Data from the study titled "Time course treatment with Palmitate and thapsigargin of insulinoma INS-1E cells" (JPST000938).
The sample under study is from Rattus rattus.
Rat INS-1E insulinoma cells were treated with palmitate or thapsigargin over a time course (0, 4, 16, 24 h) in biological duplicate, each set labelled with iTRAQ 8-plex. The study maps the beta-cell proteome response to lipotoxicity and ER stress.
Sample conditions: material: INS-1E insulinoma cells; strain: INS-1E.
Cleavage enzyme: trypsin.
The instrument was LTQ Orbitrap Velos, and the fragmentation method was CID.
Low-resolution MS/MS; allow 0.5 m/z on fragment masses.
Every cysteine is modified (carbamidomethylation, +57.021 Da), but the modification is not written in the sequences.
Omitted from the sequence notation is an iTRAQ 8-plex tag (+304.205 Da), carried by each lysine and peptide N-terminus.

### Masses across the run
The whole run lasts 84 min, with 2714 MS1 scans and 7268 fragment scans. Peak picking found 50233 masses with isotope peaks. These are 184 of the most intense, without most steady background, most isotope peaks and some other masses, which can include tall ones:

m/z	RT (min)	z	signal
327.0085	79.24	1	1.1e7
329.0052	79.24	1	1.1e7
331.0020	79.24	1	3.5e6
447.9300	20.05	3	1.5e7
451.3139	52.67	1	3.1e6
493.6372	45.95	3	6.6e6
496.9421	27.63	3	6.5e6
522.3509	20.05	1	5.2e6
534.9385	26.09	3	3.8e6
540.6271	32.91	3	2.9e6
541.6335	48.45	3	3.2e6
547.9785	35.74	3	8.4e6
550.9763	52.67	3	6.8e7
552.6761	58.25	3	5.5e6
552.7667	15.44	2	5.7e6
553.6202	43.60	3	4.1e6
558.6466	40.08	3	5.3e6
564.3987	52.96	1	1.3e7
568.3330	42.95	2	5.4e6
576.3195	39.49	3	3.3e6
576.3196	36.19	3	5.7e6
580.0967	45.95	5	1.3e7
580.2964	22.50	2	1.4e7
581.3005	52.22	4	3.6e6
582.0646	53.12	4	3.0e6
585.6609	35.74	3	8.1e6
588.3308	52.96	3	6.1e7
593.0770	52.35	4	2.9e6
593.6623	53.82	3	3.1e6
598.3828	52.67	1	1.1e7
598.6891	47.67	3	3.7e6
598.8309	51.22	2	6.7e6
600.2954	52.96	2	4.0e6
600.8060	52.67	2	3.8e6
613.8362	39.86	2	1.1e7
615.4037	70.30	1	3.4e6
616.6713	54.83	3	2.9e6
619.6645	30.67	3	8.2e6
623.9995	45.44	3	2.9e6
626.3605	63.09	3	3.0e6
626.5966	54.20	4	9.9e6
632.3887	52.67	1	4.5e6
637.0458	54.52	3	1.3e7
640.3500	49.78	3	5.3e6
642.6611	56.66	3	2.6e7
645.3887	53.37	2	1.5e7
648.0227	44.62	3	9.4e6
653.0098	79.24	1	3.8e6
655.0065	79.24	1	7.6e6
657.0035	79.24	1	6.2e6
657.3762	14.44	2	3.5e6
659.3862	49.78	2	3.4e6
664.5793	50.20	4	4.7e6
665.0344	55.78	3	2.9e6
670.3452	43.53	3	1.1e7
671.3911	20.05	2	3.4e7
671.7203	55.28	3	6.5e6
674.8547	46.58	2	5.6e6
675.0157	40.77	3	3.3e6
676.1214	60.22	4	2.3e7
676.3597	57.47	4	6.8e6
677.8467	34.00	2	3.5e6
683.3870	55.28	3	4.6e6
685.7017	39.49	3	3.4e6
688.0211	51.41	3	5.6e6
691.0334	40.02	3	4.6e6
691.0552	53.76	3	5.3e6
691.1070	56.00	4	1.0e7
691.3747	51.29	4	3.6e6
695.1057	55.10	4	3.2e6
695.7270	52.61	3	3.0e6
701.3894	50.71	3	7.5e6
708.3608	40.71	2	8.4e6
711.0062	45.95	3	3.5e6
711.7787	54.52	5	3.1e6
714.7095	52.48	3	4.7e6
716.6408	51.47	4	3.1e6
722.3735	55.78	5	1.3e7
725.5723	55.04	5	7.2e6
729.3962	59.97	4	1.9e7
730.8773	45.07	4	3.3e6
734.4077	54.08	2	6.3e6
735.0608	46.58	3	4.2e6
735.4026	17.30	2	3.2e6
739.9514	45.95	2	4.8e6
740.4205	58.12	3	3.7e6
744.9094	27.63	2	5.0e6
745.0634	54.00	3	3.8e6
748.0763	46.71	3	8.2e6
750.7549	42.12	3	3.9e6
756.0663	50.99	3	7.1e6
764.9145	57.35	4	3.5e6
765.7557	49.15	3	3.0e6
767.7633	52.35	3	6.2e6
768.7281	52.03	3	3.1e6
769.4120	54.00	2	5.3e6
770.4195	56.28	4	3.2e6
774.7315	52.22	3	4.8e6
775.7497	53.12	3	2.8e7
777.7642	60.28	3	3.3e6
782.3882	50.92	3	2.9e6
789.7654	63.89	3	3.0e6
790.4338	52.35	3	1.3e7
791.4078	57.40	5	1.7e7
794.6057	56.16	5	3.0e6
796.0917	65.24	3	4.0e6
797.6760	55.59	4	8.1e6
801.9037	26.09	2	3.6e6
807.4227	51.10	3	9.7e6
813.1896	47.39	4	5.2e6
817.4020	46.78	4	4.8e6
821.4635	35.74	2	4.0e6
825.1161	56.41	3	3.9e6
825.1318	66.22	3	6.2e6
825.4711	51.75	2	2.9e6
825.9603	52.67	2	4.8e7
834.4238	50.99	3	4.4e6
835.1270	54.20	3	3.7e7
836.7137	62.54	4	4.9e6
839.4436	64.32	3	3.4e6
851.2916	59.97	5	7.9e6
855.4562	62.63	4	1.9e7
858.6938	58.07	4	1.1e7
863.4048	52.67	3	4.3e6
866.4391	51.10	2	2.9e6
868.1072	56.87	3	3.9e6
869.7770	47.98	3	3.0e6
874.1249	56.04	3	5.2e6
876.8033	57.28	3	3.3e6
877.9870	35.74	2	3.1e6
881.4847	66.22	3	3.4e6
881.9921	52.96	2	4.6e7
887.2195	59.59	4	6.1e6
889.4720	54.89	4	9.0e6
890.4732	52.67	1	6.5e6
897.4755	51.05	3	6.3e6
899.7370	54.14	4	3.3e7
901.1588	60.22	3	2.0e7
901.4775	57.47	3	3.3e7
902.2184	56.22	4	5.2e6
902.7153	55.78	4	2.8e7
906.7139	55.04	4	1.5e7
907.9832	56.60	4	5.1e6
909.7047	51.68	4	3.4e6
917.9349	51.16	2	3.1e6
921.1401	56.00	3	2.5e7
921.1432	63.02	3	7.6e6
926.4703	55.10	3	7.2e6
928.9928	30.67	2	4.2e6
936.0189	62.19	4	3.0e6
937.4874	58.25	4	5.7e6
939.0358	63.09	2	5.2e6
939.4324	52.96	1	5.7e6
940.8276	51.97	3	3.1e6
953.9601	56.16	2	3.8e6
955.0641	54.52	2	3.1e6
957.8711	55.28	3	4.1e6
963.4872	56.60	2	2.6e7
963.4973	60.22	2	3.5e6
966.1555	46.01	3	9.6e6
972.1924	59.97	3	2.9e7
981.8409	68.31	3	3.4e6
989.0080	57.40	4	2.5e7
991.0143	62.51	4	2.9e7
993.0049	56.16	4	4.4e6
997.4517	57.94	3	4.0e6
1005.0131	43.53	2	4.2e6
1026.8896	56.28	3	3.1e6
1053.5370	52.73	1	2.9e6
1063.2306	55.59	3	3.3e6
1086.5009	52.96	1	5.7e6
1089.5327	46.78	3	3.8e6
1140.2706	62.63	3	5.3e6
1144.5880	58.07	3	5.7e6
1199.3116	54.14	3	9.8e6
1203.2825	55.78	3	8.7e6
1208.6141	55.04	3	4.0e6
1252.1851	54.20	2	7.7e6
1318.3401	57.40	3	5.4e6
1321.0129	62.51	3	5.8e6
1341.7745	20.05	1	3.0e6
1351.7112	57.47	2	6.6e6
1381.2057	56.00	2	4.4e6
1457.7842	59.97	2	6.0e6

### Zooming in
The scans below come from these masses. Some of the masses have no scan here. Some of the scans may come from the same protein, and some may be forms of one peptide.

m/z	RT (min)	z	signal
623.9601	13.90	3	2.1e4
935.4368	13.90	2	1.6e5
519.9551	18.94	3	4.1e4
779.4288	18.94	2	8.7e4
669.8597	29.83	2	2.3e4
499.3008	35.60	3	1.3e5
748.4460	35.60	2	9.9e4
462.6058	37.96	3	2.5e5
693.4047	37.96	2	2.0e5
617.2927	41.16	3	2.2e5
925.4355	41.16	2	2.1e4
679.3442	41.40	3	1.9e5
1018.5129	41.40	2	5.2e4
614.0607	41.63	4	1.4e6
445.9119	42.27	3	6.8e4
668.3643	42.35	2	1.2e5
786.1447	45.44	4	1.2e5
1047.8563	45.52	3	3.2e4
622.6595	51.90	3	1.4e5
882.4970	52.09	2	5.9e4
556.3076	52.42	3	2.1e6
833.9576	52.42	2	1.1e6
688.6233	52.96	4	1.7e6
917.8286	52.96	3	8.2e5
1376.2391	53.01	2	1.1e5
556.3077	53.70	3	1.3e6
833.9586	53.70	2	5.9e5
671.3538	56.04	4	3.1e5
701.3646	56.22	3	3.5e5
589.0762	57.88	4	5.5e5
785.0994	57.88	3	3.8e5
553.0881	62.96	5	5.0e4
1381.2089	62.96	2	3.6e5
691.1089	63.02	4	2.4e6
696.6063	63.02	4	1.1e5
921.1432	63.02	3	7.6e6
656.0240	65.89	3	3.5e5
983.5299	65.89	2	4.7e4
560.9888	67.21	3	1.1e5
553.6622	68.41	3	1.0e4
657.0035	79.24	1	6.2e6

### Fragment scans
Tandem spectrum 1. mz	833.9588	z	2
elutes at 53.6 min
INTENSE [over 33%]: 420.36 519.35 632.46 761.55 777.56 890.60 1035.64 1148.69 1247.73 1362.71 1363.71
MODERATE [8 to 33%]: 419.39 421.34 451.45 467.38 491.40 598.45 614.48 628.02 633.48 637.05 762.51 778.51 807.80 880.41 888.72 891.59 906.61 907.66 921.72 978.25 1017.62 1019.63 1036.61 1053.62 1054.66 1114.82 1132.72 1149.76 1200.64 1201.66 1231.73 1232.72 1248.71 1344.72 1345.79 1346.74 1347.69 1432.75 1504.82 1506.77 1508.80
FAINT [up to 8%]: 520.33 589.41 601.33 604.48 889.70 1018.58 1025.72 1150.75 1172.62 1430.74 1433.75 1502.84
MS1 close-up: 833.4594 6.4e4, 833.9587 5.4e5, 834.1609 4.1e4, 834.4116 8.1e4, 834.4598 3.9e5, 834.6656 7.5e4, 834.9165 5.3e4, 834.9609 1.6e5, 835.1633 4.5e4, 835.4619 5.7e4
Call: DDLELYYK
Estimated probability: 99%
Source protein: Conserved oligomeric Golgi complex subunit 2 (Cog2, A6KJ08, Rattus norvegicus)
What each peak is:
420.36  b1
421.34  b1 M+1
451.45  y1
614.48  y2
777.56  y3
778.51  y3 M+1
890.60  y4
891.59  y4 M+1
1019.63  y5
1025.72  a6
1035.64  b6-H2O
1036.61  b6-H2O M+1
1053.62  b6
1054.66  b6 M+1
1132.72  y6
1247.73  y7
1248.71  y7 M+1

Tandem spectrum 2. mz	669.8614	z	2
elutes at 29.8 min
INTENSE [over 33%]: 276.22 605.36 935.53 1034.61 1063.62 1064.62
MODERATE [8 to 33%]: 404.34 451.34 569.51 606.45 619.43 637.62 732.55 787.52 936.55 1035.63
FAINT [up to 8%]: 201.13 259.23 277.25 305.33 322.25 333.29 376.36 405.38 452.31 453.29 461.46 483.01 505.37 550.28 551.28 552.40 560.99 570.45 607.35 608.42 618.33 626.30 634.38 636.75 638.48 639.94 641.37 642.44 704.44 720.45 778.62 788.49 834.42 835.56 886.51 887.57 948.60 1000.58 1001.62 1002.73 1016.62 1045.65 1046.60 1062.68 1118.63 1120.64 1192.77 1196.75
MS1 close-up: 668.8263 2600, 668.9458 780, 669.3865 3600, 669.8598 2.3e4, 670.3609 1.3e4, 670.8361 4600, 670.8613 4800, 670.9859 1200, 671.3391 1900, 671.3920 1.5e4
Call: VTNLSEDTR
Estimated probability: 99%
Source protein: Eukaryotic translation initiation factor 3 subunit G (Eif3g, Q5RK09, Rattus norvegicus)
What each peak is:
259.23  y2-NH3
276.22  y2
376.36  a1
404.34  b1
405.38  b1 M+1
505.37  b2
619.43  b3
720.45  y6
732.55  b4
834.42  y7
835.56  y7 M+1
935.53  y8
936.55  y8 M+1
948.60  b6
1045.65  b7-H2O
1063.62  b7
1064.62  b7 M+1

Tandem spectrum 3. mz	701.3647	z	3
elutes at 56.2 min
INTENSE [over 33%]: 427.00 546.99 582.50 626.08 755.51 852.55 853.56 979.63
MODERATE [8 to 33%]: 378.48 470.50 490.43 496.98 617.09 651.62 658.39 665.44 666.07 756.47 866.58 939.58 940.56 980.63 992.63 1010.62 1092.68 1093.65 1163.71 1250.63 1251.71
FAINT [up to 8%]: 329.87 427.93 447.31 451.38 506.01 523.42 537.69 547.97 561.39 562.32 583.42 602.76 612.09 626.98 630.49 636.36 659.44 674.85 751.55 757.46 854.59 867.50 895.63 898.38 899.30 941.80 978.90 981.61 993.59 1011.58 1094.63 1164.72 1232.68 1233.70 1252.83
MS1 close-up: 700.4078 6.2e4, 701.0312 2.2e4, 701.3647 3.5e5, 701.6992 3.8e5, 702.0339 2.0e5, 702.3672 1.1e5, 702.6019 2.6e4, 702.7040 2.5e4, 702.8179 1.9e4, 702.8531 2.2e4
Call: W[Dioxidation]LDDLLASPPPNSGGAR
Estimated probability: 90%
Source protein: Tankyrase 1 binding protein 1 (Tnks1bp1, D3ZF26, Rattus norvegicus)
What each peak is:
329.87  y7(2+)
378.48  y8(2+)
427.00  y9(2+)
447.31  y5
470.50  y10(2+)
490.43  b5(2+)
496.98  y11-H2O(2+)
506.01  y11(2+)
523.42  b1
546.99  b6(2+)
561.39  y6
562.32  y12(2+)
582.50  b7(2+)
617.09  b8-H2O(2+)
626.08  b8(2+)
636.36  b2
658.39  y7
659.44  y7 M+1
665.44  b9-H2O(2+)
751.55  b3
755.51  y8
756.47  y8 M+1
852.55  y9
853.56  y9 M+1
866.58  b4
867.50  b4 M+1
939.58  y10
940.56  y10 M+1
979.63  b5
980.63  b5 M+1
992.63  y11-H2O
1010.62  y11
1011.58  y11 M+1
1092.68  b6
1093.65  b6 M+1
1163.71  b7
1164.72  b7 M+1
1250.63  b8
1251.71  b8 M+1

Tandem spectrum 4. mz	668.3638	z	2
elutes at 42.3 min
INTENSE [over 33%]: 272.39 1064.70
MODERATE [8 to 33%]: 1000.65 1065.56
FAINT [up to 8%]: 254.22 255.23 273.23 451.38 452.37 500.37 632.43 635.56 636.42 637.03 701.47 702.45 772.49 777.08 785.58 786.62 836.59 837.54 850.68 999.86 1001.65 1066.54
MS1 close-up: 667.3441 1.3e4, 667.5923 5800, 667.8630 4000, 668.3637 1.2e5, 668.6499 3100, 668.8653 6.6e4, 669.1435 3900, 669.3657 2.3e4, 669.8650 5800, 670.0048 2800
Call: M[Oxidation]VGLDIDPR
Estimated probability: 98%
Source protein: RNA methyltransferase (Mepce, G3V656, Rattus norvegicus)
What each peak is:
272.39  y2
836.59  b5
837.54  b5 M+1
1064.70  b7
1065.56  b7 M+1

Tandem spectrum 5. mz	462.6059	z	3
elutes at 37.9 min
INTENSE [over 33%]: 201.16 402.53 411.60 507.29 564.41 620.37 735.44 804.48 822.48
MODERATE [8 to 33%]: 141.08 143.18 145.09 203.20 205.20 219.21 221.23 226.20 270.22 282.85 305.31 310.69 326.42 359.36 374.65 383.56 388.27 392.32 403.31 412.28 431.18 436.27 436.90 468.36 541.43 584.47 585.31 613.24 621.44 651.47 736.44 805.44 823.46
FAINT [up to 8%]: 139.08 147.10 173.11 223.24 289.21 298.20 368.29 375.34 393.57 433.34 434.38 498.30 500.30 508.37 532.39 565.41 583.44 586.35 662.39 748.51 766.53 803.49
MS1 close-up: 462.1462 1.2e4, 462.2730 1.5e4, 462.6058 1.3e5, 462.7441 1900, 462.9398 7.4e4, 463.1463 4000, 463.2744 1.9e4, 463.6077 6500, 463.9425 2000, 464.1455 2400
Call: SDLDSLK
Estimated probability: 99%
Source protein: Triokinase/FMN cyclase (Tkfc, Q4KLZ6, Rattus norvegicus)
What each peak is:
226.20  y1(2+)
282.85  y2(2+)
326.42  y3(2+)
359.36  b4-H2O(2+)
368.29  b4(2+)
392.32  b1
411.60  b5(2+)
433.34  y1-H2O
468.36  b6(2+)
507.29  b2
508.37  b2 M+1
564.41  y2
565.41  y2 M+1
620.37  b3
621.44  b3 M+1
651.47  y3
735.44  b4
736.44  b4 M+1
748.51  y4-H2O
766.53  y4
822.48  b5
823.46  b5 M+1

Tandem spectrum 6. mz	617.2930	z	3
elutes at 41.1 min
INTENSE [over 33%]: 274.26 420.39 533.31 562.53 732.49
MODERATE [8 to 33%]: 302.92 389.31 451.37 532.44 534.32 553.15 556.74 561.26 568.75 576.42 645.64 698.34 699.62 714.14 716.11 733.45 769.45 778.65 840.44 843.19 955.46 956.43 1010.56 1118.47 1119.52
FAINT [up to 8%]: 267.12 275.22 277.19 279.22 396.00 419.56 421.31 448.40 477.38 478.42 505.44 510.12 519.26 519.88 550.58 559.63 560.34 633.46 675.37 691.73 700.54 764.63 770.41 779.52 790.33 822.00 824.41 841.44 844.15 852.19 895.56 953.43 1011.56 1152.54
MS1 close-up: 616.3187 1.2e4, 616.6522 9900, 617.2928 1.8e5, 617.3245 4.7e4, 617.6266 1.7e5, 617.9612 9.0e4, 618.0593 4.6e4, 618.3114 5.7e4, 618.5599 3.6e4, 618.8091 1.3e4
Call: DLAQYDAAHHEEF
Estimated probability: 99%
Source protein: Nucleobindin-1 (Nucb1, Q63083, Rattus norvegicus)
What each peak is:
277.19  y2-H2O
302.92  b3(2+)
420.39  b1
421.31  b1 M+1
478.42  y8(2+)
505.44  a2
532.44  b7-H2O(2+)
533.31  b2
534.32  b2 M+1
561.26  y4
562.53  b12(3+)
576.42  a3
645.64  b9(2+)
698.34  y5
714.14  b10(2+)
716.11  y12(2+)
732.49  b4
733.45  b4 M+1
769.45  y6 or b11-H2O(2+)
778.65  b11(2+)
840.44  y7
841.44  y7 M+1
843.19  b12(2+)
895.56  b5
955.46  y8
956.43  y8 M+1
1010.56  b6
1011.56  b6 M+1
1118.47  y9
1119.52  y9 M+1
1152.54  b8

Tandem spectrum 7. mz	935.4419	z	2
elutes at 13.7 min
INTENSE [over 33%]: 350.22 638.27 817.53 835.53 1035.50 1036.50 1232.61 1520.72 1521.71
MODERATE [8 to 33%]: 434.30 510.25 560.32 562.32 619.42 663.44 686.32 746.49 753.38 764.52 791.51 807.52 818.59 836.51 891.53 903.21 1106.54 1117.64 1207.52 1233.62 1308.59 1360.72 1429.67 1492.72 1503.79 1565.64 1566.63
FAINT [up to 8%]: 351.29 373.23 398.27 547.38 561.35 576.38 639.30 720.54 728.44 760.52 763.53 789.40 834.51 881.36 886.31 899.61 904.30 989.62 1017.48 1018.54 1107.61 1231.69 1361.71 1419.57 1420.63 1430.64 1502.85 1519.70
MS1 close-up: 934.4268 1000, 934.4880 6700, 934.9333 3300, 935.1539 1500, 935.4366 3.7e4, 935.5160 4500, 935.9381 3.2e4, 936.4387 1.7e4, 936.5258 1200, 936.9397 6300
Call: EQTTAPGQDGACPPH
Estimated probability: 90%
Source protein: Zinc-regulated GTPase metalloprotein activator 1 (Zng1, Q99MB4, Rattus norvegicus)
What each peak is:
350.22  y3
351.29  y3 M+1
434.30  b1
510.25  y4
562.32  b2
638.27  y6
639.30  y6 M+1
663.44  b3
746.49  b4-H2O
753.38  y7
764.52  b4
807.52  a5
817.53  b5-H2O
818.59  b5-H2O M+1
835.53  b5
836.51  b5 M+1
881.36  y8
989.62  b7
1017.48  y10-H2O
1035.50  y10
1036.50  y10 M+1
1106.54  y11
1107.61  y11 M+1
1117.64  b8
1207.52  y12
1232.61  b9
1233.62  b9 M+1
1308.59  y13
1360.72  b11
1361.71  b11 M+1
1419.57  y14-NH3
1420.63  y14-NH3 M+1
1492.72  a12
1502.85  b12-H2O
1503.79  b12-NH3
1520.72  b12
1521.71  b12 M+1

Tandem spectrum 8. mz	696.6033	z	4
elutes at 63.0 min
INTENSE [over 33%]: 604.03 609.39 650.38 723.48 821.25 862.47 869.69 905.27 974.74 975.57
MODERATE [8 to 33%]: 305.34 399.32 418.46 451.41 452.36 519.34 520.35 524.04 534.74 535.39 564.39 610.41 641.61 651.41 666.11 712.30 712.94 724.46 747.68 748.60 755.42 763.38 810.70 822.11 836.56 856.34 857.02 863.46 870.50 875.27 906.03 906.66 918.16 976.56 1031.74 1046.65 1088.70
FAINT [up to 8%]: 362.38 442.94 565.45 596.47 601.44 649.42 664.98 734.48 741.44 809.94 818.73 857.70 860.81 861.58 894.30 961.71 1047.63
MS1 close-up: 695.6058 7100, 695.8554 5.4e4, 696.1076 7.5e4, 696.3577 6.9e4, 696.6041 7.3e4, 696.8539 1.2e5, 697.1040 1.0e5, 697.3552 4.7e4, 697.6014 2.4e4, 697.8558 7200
Call: TEDPDLPAFYFDPLINPISHR, carrying a sodium ion in place of a proton (+21.982 Da) at an undetermined site
Estimated probability: 90%
Source protein: Pre-mRNA-processing-splicing factor 8 (Prpf8, G3V6H2, Rattus norvegicus)
What each peak is:
305.34  y5(2+)
362.38  y6(2+)
399.32  y3
524.04  y9(2+)
535.39  b2
604.03  y15(3+)
609.39  y5
610.41  y5 M+1
641.61  y16(3+)
650.38  b3
651.41  b3 M+1
666.11  y11(2+)
712.30  y18(3+)
723.48  y6
724.46  y6 M+1
747.68  y12(2+)
821.25  y13(2+)
836.56  y7
862.47  b5
863.46  b5 M+1
869.69  b12(2+)
905.27  y15(2+)
918.16  b13(2+)
961.71  y16(2+)
974.74  b14(2+)
975.57  b6
976.56  b6 M+1
1046.65  y9
1047.63  y9 M+1

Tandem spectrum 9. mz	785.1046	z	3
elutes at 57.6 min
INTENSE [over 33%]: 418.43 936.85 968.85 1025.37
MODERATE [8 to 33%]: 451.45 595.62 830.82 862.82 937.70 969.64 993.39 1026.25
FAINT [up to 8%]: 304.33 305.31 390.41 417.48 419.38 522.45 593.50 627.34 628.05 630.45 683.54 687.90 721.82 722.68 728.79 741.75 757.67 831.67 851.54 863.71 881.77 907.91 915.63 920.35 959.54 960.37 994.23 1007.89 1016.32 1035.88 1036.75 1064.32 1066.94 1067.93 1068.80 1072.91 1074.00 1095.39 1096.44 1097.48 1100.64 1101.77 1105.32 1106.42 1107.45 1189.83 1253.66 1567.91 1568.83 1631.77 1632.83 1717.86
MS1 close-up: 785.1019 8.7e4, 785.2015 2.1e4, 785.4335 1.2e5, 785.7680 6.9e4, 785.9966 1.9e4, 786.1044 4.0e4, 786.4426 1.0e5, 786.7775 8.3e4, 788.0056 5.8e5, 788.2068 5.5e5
Call: IPDEIIDM[Oxidation]VREEAAK
Estimated probability: 90%
Source protein: U6 snRNA-associated Sm-like protein LSm4 (Lsm4, A0A8I6APJ0, Rattus norvegicus)
What each peak is:
390.41  a1
418.43  b1
419.38  b1 M+1
451.45  y1
522.45  y2
593.50  y3
627.34  y8(2+)
630.45  b3
851.54  y5
862.82  y12(2+)
959.54  y14-H2O(2+)
968.85  y14(2+)
1100.64  b7
1101.77  b7 M+1
1253.66  y8

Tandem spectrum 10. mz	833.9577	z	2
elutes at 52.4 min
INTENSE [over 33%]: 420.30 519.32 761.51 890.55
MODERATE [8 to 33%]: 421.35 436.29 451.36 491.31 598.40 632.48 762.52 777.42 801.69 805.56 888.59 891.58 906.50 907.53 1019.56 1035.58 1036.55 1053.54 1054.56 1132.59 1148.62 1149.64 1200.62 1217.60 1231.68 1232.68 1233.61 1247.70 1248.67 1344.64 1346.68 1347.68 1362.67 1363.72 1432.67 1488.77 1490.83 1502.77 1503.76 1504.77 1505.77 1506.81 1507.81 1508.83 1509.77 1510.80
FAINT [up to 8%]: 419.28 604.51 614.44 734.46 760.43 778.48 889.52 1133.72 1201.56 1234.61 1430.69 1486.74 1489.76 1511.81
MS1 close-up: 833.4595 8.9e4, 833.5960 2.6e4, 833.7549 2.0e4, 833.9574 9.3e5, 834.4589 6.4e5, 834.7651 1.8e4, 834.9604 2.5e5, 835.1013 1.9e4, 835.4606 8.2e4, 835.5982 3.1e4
Same precursor as scan 1. Shared peaks include scan 1's b1, b6, y1, y2, y4, y5, y6 and y7.
Call: DDLELYYK
Estimated probability: 99%
Source protein: Conserved oligomeric Golgi complex subunit 2 (Cog2, A6KJ08, Rattus norvegicus)
What each peak is:
420.30  b1
421.35  b1 M+1
451.36  y1
614.44  y2
777.42  y3 or b4
890.55  y4
891.58  y4 M+1
1019.56  y5
1035.58  b6-H2O
1036.55  b6-H2O M+1
1053.54  b6
1054.56  b6 M+1
1132.59  y6
1133.72  y6 M+1
1247.70  y7
1248.67  y7 M+1

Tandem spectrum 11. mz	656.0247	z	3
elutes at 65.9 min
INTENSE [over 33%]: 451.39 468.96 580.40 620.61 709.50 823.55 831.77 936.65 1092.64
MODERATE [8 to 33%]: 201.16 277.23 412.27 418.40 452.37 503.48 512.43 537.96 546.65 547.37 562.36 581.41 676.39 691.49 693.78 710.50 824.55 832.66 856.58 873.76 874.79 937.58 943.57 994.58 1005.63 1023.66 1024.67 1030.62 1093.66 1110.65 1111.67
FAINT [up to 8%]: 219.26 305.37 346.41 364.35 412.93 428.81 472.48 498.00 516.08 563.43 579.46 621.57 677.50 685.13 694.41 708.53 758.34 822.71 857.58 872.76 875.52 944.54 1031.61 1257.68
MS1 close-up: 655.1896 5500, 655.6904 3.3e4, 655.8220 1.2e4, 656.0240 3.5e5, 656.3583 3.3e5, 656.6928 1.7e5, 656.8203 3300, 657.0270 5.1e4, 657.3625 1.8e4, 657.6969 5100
Call: IEEFLSSFEEK
Estimated probability: 99%
Source protein: Nardilysin (Nrdc, P47245, Rattus norvegicus)
What each peak is:
412.27  b4(2+)
418.40  b1
428.81  y4(2+)
451.39  y1
452.37  y1 M+1
468.96  b5(2+)
472.48  y5(2+)
503.48  b6-H2O(2+)
512.43  b6(2+)
516.08  y6(2+)
547.37  b2
562.36  y2-H2O
580.40  y2
581.41  y2 M+1
620.61  b8-H2O(2+)
676.39  b3
677.50  b3 M+1
685.13  b9-H2O(2+)
691.49  y3-H2O
693.78  b9(2+)
709.50  y3
823.55  b4
824.55  b4 M+1
856.58  y4
857.58  y4 M+1
936.65  b5
937.58  b5 M+1
943.57  y5
944.54  y5 M+1
1005.63  b6-H2O
1023.66  b6
1024.67  b6 M+1
1030.62  y6
1031.61  y6 M+1
1092.64  b7-H2O
1093.66  b7-H2O M+1
1110.65  b7
1111.67  b7 M+1
1257.68  b8

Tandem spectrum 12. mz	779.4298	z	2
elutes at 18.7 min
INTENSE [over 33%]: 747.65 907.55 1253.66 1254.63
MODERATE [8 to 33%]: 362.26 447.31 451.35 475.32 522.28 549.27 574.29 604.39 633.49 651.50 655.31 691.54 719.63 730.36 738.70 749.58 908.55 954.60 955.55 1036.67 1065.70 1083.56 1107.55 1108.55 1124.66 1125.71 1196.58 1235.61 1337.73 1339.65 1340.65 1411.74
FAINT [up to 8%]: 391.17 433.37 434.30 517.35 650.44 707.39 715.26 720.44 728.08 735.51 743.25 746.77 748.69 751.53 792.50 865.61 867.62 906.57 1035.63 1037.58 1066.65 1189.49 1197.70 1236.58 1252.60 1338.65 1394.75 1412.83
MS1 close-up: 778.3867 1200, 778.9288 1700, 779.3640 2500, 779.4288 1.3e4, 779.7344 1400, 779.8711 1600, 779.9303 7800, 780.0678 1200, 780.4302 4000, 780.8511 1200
Call: GIESTDEAK
Estimated probability: 99%
Source protein: Conserved oligomeric Golgi complex subunit 4 (Cog4, A6IZ72, Rattus norvegicus)
What each peak is:
362.26  b1
433.37  y1-H2O
447.31  a2
451.35  y1
475.32  b2
522.28  y2
604.39  b3
633.49  y3-H2O
651.50  y3
691.54  b4
792.50  b5
867.62  y5
907.55  b6
908.55  b6 M+1
954.60  y6
955.55  y6 M+1
1036.67  b7
1037.58  b7 M+1
1083.56  y7
1107.55  b8
1108.55  b8 M+1
1196.58  y8
1197.70  y8 M+1

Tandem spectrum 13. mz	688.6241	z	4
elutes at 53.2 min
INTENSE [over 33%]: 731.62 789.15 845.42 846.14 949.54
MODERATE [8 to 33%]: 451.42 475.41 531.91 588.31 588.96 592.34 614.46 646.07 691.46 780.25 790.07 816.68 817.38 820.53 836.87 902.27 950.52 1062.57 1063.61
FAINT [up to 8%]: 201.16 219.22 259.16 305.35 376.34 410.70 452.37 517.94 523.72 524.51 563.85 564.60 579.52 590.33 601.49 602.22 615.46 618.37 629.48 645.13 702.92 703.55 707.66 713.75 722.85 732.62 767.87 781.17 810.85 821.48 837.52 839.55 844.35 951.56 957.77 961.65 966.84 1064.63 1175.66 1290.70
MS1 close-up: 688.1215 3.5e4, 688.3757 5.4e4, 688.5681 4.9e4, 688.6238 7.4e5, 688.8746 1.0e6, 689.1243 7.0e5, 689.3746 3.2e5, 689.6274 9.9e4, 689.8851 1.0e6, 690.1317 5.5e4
Call: ASEVEEILDGNDEKYK
Estimated probability: 99%
Source protein: SWI/SNF-related matrix-associated actin-dependent regulator of chromatin subfamily B member 1 (Smarcb1, A0ABK0KYM1, Rattus norvegicus)
What each peak is:
376.34  b1
451.42  y1
452.37  y1 M+1
475.41  b6(2+)
531.91  b7(2+)
588.31  b8(2+) or y4(2+)
592.34  b3
614.46  y2
615.46  y2 M+1
646.07  b9(2+) or y5(2+)
691.46  b4
702.92  y6(2+)
731.62  b11(2+)
789.15  y8(2+) or b12(2+)
820.53  b5
821.48  b5 M+1
845.42  y9(2+)
902.27  y10(2+)
949.54  b6
950.52  b6 M+1
1062.57  b7
1063.61  b7 M+1
1175.66  b8
1290.70  b9

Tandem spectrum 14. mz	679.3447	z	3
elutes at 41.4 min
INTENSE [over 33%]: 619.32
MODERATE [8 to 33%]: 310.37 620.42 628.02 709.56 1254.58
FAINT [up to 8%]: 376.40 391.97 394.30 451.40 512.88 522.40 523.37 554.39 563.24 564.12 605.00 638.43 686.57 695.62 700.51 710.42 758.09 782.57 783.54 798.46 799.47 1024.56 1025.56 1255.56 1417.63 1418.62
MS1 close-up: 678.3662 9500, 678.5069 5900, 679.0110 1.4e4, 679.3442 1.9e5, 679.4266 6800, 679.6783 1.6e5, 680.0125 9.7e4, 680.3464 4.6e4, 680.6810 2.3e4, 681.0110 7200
Call: AFDCPETEYPAK
Estimated probability: 99%
Source protein: Nardilysin (Nrdc, P47245, Rattus norvegicus)
What each peak is:
310.37  y3(2+)
391.97  y4(2+)
451.40  y1
522.40  y2
554.39  b7-H2O(2+)
563.24  b7(2+)
628.02  b8(2+)
638.43  b3
709.56  b9(2+)
782.57  y4
783.54  y4 M+1
798.46  b4
799.47  b4 M+1
1024.56  b6
1025.56  b6 M+1
1254.58  b8
1255.56  b8 M+1
1417.63  b9
1418.62  b9 M+1

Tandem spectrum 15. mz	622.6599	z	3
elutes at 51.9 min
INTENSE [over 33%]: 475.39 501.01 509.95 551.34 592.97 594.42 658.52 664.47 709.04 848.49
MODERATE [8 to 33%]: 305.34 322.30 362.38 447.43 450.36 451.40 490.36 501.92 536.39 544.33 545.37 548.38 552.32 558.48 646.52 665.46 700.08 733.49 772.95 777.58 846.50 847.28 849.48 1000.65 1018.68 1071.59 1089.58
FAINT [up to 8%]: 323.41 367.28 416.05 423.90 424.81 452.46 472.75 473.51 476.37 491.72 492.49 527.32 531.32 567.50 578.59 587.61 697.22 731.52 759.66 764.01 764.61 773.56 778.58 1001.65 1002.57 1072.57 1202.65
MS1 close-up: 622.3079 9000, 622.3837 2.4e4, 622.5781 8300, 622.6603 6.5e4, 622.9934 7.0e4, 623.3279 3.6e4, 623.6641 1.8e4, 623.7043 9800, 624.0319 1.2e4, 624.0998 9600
Call: GQNEDPGSLLTQFR
Estimated probability: 99%
Source protein: Amino acid transporter heavy chain SLC3A2 (Slc3a2, Q794F9, Rattus norvegicus)
What each peak is:
305.34  y2-NH3
322.30  y2
362.38  b1
423.90  y7-H2O(2+)
450.36  y3
490.36  b2
501.01  y9-H2O(2+)
509.95  y9(2+)
536.39  b8-H2O(2+)
545.37  b8(2+)
551.34  y4
552.32  y4 M+1
558.48  y10-H2O(2+)
567.50  y10(2+)
592.97  b9-H2O(2+)
646.52  y5-H2O
658.52  b10(2+)
664.47  y5
665.46  y5 M+1
700.08  b11-H2O(2+)
709.04  b11(2+)
733.49  b4
764.01  b12-H2O(2+)
772.95  b12(2+)
777.58  y6
778.58  y6 M+1
846.50  b13(2+)
848.49  b5
849.48  b5 M+1
1000.65  y9-H2O
1002.57  b7
1018.68  y9
1071.59  b8-H2O
1089.58  b8
1202.65  b9

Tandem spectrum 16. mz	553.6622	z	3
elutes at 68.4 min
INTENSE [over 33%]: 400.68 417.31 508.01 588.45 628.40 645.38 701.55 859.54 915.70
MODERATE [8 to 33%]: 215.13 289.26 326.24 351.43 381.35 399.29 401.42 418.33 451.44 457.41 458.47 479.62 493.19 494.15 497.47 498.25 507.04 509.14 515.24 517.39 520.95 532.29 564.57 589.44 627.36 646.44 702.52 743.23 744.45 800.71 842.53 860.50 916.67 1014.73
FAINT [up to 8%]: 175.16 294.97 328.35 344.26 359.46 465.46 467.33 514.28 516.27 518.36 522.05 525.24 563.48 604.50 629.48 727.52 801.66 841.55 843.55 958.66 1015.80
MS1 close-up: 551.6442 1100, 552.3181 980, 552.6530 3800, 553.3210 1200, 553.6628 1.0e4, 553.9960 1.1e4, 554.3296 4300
Call: LVAIVDVIDQNR
Estimated probability: 99%
Source protein: Large ribosomal subunit protein eL14 (Rpl14, Q63507, Rattus norvegicus)
What each peak is:
175.16  y1
289.26  y2
351.43  b4(2+)
399.29  y3-H2O
417.31  y3
458.47  b6(2+)
508.01  b7(2+)
514.28  y4-H2O
515.24  y4-NH3
516.27  y4-NH3 M+1
517.39  b2
518.36  b2 M+1
532.29  y4
564.57  b8(2+)
588.45  b3
589.44  b3 M+1
627.36  y5-H2O
628.40  y5-NH3
629.48  y5-NH3 M+1
645.38  y5
646.44  y5 M+1
701.55  b4
702.52  b4 M+1
743.23  b11(2+)
744.45  y6
800.71  b5
801.66  b5 M+1
841.55  y7-H2O
859.54  y7
860.50  y7 M+1
915.70  b6
916.67  b6 M+1
958.66  y8
1014.73  b7
1015.80  b7 M+1

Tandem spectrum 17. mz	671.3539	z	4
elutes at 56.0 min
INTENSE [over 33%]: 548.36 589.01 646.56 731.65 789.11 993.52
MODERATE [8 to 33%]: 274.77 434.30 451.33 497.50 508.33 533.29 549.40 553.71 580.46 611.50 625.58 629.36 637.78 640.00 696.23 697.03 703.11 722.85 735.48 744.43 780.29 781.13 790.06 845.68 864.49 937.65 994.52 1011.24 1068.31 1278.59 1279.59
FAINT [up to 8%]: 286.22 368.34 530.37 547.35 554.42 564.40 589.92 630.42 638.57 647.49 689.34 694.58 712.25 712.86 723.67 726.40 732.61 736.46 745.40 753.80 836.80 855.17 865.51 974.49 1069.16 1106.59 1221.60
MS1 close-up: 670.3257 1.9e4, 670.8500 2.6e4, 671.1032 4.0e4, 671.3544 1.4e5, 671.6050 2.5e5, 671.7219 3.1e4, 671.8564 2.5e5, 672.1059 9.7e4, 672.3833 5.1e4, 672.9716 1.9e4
Call: no reliable match

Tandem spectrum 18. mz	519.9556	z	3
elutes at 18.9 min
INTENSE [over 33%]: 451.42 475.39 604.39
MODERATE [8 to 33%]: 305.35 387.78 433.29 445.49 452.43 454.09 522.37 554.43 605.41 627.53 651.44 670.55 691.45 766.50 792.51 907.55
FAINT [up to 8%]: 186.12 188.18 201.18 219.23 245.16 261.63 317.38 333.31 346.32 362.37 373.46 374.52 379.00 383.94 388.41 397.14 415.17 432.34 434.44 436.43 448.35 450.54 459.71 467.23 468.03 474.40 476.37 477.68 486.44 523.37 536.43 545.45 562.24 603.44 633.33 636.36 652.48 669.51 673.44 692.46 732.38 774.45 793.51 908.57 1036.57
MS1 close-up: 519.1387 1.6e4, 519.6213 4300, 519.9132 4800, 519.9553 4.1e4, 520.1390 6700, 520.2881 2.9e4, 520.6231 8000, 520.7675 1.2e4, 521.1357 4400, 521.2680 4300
The same neutral mass as scan 12, in a different charge state and at about the same time. The peaks in common include scan 12's b3, b4, b5, b6, b7, y1, y2 and y3.
Call: GIESTDEAK
Estimated probability: 99%
Source protein: Conserved oligomeric Golgi complex subunit 4 (Cog4, A6IZ72, Rattus norvegicus)
What each peak is:
346.32  b4(2+)
362.37  b1
383.94  y4(2+)
387.78  b5-H2O(2+)
433.29  y1-H2O
445.49  b6-H2O(2+)
451.42  y1
452.43  y1 M+1
454.09  b6(2+)
475.39  b2
476.37  b2 M+1
522.37  y2
523.37  y2 M+1
554.43  b8(2+)
604.39  b3
605.41  b3 M+1
651.44  y3
652.48  y3 M+1
673.44  b4-H2O
691.45  b4
692.46  b4 M+1
766.50  y4
774.45  b5-H2O
792.51  b5
793.51  b5 M+1
907.55  b6
908.57  b6 M+1
1036.57  b7

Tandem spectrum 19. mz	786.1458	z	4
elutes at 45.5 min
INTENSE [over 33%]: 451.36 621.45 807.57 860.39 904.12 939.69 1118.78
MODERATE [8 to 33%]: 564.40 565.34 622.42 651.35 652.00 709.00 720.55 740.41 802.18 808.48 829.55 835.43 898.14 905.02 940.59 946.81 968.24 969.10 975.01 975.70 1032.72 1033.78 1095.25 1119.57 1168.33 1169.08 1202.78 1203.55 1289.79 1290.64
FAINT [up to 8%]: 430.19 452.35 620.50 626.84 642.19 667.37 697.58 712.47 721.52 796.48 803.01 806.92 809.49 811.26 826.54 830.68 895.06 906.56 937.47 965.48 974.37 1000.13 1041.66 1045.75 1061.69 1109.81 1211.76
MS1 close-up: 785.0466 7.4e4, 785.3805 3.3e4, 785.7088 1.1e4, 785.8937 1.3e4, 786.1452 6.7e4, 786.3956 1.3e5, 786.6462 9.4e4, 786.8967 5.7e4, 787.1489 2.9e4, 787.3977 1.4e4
Call: ANEPTHFTVDCTEAGEGDVSVGIK
Estimated probability: 99%
Source protein: Filamin B (Flnb, A0A0G2JXT8, Rattus norvegicus)
What each peak is:
451.36  y1
452.35  y1 M+1
564.40  y2
621.45  y3
622.42  y3 M+1
651.35  b9(2+)
709.00  b10(2+)
720.55  y4
721.52  y4 M+1
807.57  y5
895.06  b13-H2O(2+)
904.12  b13(2+)
906.56  y6
937.47  b6-NH3
939.69  b14(2+)
968.24  b15(2+)
1032.72  b16(2+)
1061.69  y8-NH3
1118.78  b18(2+)
1168.33  b19(2+)
1202.78  b8 or b20-H2O(2+)
1211.76  b20(2+)
1289.79  b22(2+)

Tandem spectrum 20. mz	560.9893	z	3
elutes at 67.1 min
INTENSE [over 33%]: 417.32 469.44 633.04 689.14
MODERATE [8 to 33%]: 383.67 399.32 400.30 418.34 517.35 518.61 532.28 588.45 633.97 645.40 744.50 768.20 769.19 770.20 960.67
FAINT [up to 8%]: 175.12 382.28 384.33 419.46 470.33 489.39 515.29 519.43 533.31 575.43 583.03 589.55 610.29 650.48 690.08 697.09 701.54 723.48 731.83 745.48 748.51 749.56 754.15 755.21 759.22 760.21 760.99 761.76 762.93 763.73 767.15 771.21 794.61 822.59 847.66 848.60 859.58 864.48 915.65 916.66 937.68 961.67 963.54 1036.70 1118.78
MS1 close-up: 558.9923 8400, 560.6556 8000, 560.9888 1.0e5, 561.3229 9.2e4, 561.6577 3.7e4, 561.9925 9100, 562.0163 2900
Call: not identified

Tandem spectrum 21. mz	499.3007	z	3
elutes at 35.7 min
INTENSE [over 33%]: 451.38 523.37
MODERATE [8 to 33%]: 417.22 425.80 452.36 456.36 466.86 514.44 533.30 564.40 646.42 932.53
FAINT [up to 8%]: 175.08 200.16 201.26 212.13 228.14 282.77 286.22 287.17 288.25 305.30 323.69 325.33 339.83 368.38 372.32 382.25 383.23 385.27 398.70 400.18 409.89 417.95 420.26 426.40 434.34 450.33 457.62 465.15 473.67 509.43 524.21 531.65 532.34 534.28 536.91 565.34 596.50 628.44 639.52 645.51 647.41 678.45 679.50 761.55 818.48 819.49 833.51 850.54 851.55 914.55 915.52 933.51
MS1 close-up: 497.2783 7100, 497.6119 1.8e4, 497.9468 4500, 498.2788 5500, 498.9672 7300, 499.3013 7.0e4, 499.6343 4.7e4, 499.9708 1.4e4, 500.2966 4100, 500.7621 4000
Call: EVIN[Deamidated]GNIK
Estimated probability: 98%
Source protein: Eukaryotic translation initiation factor 3 subunit G (Eif3g, Q5RK09, Rattus norvegicus)
What each peak is:
282.77  y2(2+)
339.83  y3(2+)
417.22  y5-NH3(2+) or y5-H2O(2+)
425.80  y5(2+)
451.38  y1
452.36  y1 M+1
466.86  b6(2+)
514.44  b7-H2O(2+)
523.37  b7(2+)
533.30  b2
534.28  b2 M+1
564.40  y2
565.34  y2 M+1
646.42  b3
647.41  b3 M+1
678.45  y3
679.50  y3 M+1
818.48  b5
819.49  b5 M+1
833.51  y5-NH3
850.54  y5
851.55  y5 M+1
914.55  b6-H2O
932.53  b6
933.51  b6 M+1

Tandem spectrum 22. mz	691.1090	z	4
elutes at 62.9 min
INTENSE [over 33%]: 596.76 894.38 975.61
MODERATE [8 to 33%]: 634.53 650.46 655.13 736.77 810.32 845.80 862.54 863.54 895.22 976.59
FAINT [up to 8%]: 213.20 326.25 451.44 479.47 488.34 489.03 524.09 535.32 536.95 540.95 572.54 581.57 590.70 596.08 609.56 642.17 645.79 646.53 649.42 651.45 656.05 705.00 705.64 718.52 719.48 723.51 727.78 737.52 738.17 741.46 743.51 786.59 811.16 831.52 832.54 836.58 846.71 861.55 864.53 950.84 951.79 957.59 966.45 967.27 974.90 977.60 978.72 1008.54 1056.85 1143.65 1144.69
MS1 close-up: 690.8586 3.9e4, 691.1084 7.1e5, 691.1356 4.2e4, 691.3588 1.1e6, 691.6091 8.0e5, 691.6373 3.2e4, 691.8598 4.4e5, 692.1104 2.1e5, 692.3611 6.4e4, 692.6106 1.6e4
Relative to scan 8, the neutral mass is about 21.98 Da lighter. Shared peaks include scan 8's b2, b3, b5, b6, y6 and y9(2+). Shifted by that mass, divided by the ion's charge: that scan's y11(2+) to 655.13, y12(2+) to 736.77, y13(2+) to 810.32, y15(2+) to 894.38, y15(3+) to 596.76.
Call: TEDPDLPAFYFDPLINPISHR
Estimated probability: 99%
Source protein: Pre-mRNA-processing-splicing factor 8 (Prpf8, G3V6H2, Rattus norvegicus)
What each peak is:
524.09  y9(2+)
535.32  b2
596.76  y15(3+)
650.46  b3
651.45  b3 M+1
655.13  y11(2+)
705.00  y18(3+)
718.52  b10-H2O(2+)
723.51  y6
736.77  y12(2+)
810.32  y13(2+)
845.80  y14(2+)
862.54  b5
863.54  b5 M+1
894.38  y15(2+)
957.59  b6-H2O
975.61  b6
976.59  b6 M+1
1143.65  b8
1144.69  b8 M+1

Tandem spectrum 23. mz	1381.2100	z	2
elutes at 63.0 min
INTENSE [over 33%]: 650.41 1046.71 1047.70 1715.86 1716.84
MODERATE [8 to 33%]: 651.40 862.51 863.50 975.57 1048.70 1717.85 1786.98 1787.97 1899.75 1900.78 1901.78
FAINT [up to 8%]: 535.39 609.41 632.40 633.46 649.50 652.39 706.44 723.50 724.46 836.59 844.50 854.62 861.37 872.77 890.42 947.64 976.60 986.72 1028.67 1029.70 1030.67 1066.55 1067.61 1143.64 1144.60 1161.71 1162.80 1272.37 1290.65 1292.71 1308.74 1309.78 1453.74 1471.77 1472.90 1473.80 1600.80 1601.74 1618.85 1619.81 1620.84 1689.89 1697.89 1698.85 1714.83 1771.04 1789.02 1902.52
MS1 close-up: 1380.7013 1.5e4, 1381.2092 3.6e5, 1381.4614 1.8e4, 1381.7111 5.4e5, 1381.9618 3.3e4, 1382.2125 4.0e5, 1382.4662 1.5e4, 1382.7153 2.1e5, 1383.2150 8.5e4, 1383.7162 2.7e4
Same neutral mass as scan 22, in a different charge state and at about the same time. Recurring here: that scan's b2, b3, b5, b6 and y6.
Call: TEDPDLPAFYFDPLINPISHR
Estimated probability: 99%
Source protein: Pre-mRNA-processing-splicing factor 8 (Prpf8, G3V6H2, Rattus norvegicus)
What each peak is:
535.39  b2
609.41  y5
632.40  b3-H2O
633.46  b3-H2O M+1
650.41  b3
651.40  b3 M+1
723.50  y6
724.46  y6 M+1
836.59  y7
844.50  b5-H2O
862.51  b5
863.50  b5 M+1
975.57  b6
976.60  b6 M+1
1028.67  y9-H2O
1029.70  y9-NH3
1030.67  y9-NH3 M+1
1046.71  y9
1047.70  y9 M+1
1161.71  y10
1162.80  y10 M+1
1290.65  b9
1308.74  y11
1309.78  y11 M+1
1471.77  y12
1472.90  y12 M+1
1600.80  b11
1601.74  b11 M+1
1618.85  y13
1619.81  y13 M+1
1689.89  y14
1697.89  b12-H2O
1715.86  b12
1716.84  b12 M+1
1786.98  y15
1787.97  y15 M+1

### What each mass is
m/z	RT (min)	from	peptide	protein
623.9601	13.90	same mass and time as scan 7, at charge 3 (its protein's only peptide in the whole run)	EQTTAPGQDGACPPH	Zng1 (rests on one peptide)
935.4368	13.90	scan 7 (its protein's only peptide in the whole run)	EQTTAPGQDGACPPH	Zng1 (rests on one peptide)
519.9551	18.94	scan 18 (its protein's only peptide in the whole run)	GIESTDEAK	Cog4 (rests on one peptide)
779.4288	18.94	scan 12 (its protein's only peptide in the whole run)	GIESTDEAK	Cog4 (rests on one peptide)
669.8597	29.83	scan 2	VTNLSEDTR	Eif3g
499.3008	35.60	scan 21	EVIN[Deamidated]GNIK	Eif3g
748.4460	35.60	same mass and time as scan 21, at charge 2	EVIN[Deamidated]GNIK	Eif3g
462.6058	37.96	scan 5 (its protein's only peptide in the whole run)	SDLDSLK	Tkfc (rests on one peptide)
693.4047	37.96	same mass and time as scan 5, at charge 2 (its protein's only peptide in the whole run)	SDLDSLK	Tkfc (rests on one peptide)
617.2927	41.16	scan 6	DLAQYDAAHHEEF	Nucb1
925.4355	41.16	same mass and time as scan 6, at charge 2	DLAQYDAAHHEEF	Nucb1
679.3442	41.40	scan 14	AFDCPETEYPAK	Nrdc
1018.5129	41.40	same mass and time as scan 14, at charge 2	AFDCPETEYPAK	Nrdc
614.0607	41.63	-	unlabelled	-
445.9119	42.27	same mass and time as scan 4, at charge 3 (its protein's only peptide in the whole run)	M[Oxidation]VGLDIDPR	Mepce (rests on one peptide)
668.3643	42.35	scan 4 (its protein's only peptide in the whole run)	M[Oxidation]VGLDIDPR	Mepce (rests on one peptide)
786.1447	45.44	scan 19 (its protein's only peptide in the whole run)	ANEPTHFTVDCTEAGEGDVSVGIK	Flnb (rests on one peptide)
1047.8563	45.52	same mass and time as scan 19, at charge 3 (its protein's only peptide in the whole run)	ANEPTHFTVDCTEAGEGDVSVGIK	Flnb (rests on one peptide)
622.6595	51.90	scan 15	GQNEDPGSLLTQFR	Slc3a2
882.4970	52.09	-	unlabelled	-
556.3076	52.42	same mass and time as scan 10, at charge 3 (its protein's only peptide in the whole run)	DDLELYYK	Cog2 (rests on one peptide)
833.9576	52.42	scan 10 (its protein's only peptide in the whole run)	DDLELYYK	Cog2 (rests on one peptide)
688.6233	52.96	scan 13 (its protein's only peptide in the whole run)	ASEVEEILDGNDEKYK	Smarcb1 (rests on one peptide)
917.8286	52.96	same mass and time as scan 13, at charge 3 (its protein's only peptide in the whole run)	ASEVEEILDGNDEKYK	Smarcb1 (rests on one peptide)
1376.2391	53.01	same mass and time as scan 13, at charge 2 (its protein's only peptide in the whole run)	ASEVEEILDGNDEKYK	Smarcb1 (rests on one peptide)
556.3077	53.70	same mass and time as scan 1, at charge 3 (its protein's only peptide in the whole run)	DDLELYYK	Cog2 (rests on one peptide)
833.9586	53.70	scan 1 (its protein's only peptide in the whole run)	DDLELYYK	Cog2 (rests on one peptide)
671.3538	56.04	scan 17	unlabelled	-
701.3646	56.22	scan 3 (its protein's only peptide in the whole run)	W[Dioxidation]LDDLLASPPPNSGGAR	Tnks1bp1 (rests on one peptide)
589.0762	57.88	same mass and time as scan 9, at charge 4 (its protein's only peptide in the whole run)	IPDEIIDM[Oxidation]VREEAAK	Lsm4 (rests on one peptide)
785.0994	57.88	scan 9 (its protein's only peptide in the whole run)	IPDEIIDM[Oxidation]VREEAAK	Lsm4 (rests on one peptide)
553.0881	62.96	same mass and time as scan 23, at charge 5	TEDPDLPAFYFDPLINPISHR	Prpf8
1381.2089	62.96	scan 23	TEDPDLPAFYFDPLINPISHR	Prpf8
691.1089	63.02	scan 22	TEDPDLPAFYFDPLINPISHR	Prpf8
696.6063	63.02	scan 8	TEDPDLPAFYFDPLINPISHR and a sodium ion in place of a proton (+21.982 Da), position not fixed by the fragments	Prpf8
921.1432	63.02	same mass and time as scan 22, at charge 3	TEDPDLPAFYFDPLINPISHR	Prpf8
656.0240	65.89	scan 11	IEEFLSSFEEK	Nrdc
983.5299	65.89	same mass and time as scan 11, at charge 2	IEEFLSSFEEK	Nrdc
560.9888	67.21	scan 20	unlabelled	-
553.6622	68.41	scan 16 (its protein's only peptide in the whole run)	LVAIVDVIDQNR	Rpl14 (rests on one peptide)
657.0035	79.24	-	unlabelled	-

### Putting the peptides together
- Scans 2 and 21: 2 peptides of Eukaryotic translation initiation factor 3 subunit G (Eif3g, Q5RK09, Rattus norvegicus). These scans cover residues 58-65 and 243-251 of its 320 residues.
- Scans 11 and 14: 2 peptides of Nardilysin (Nrdc, P47245, Rattus norvegicus). These scans cover residues 682-693 and 1006-1016 of its 1161 residues.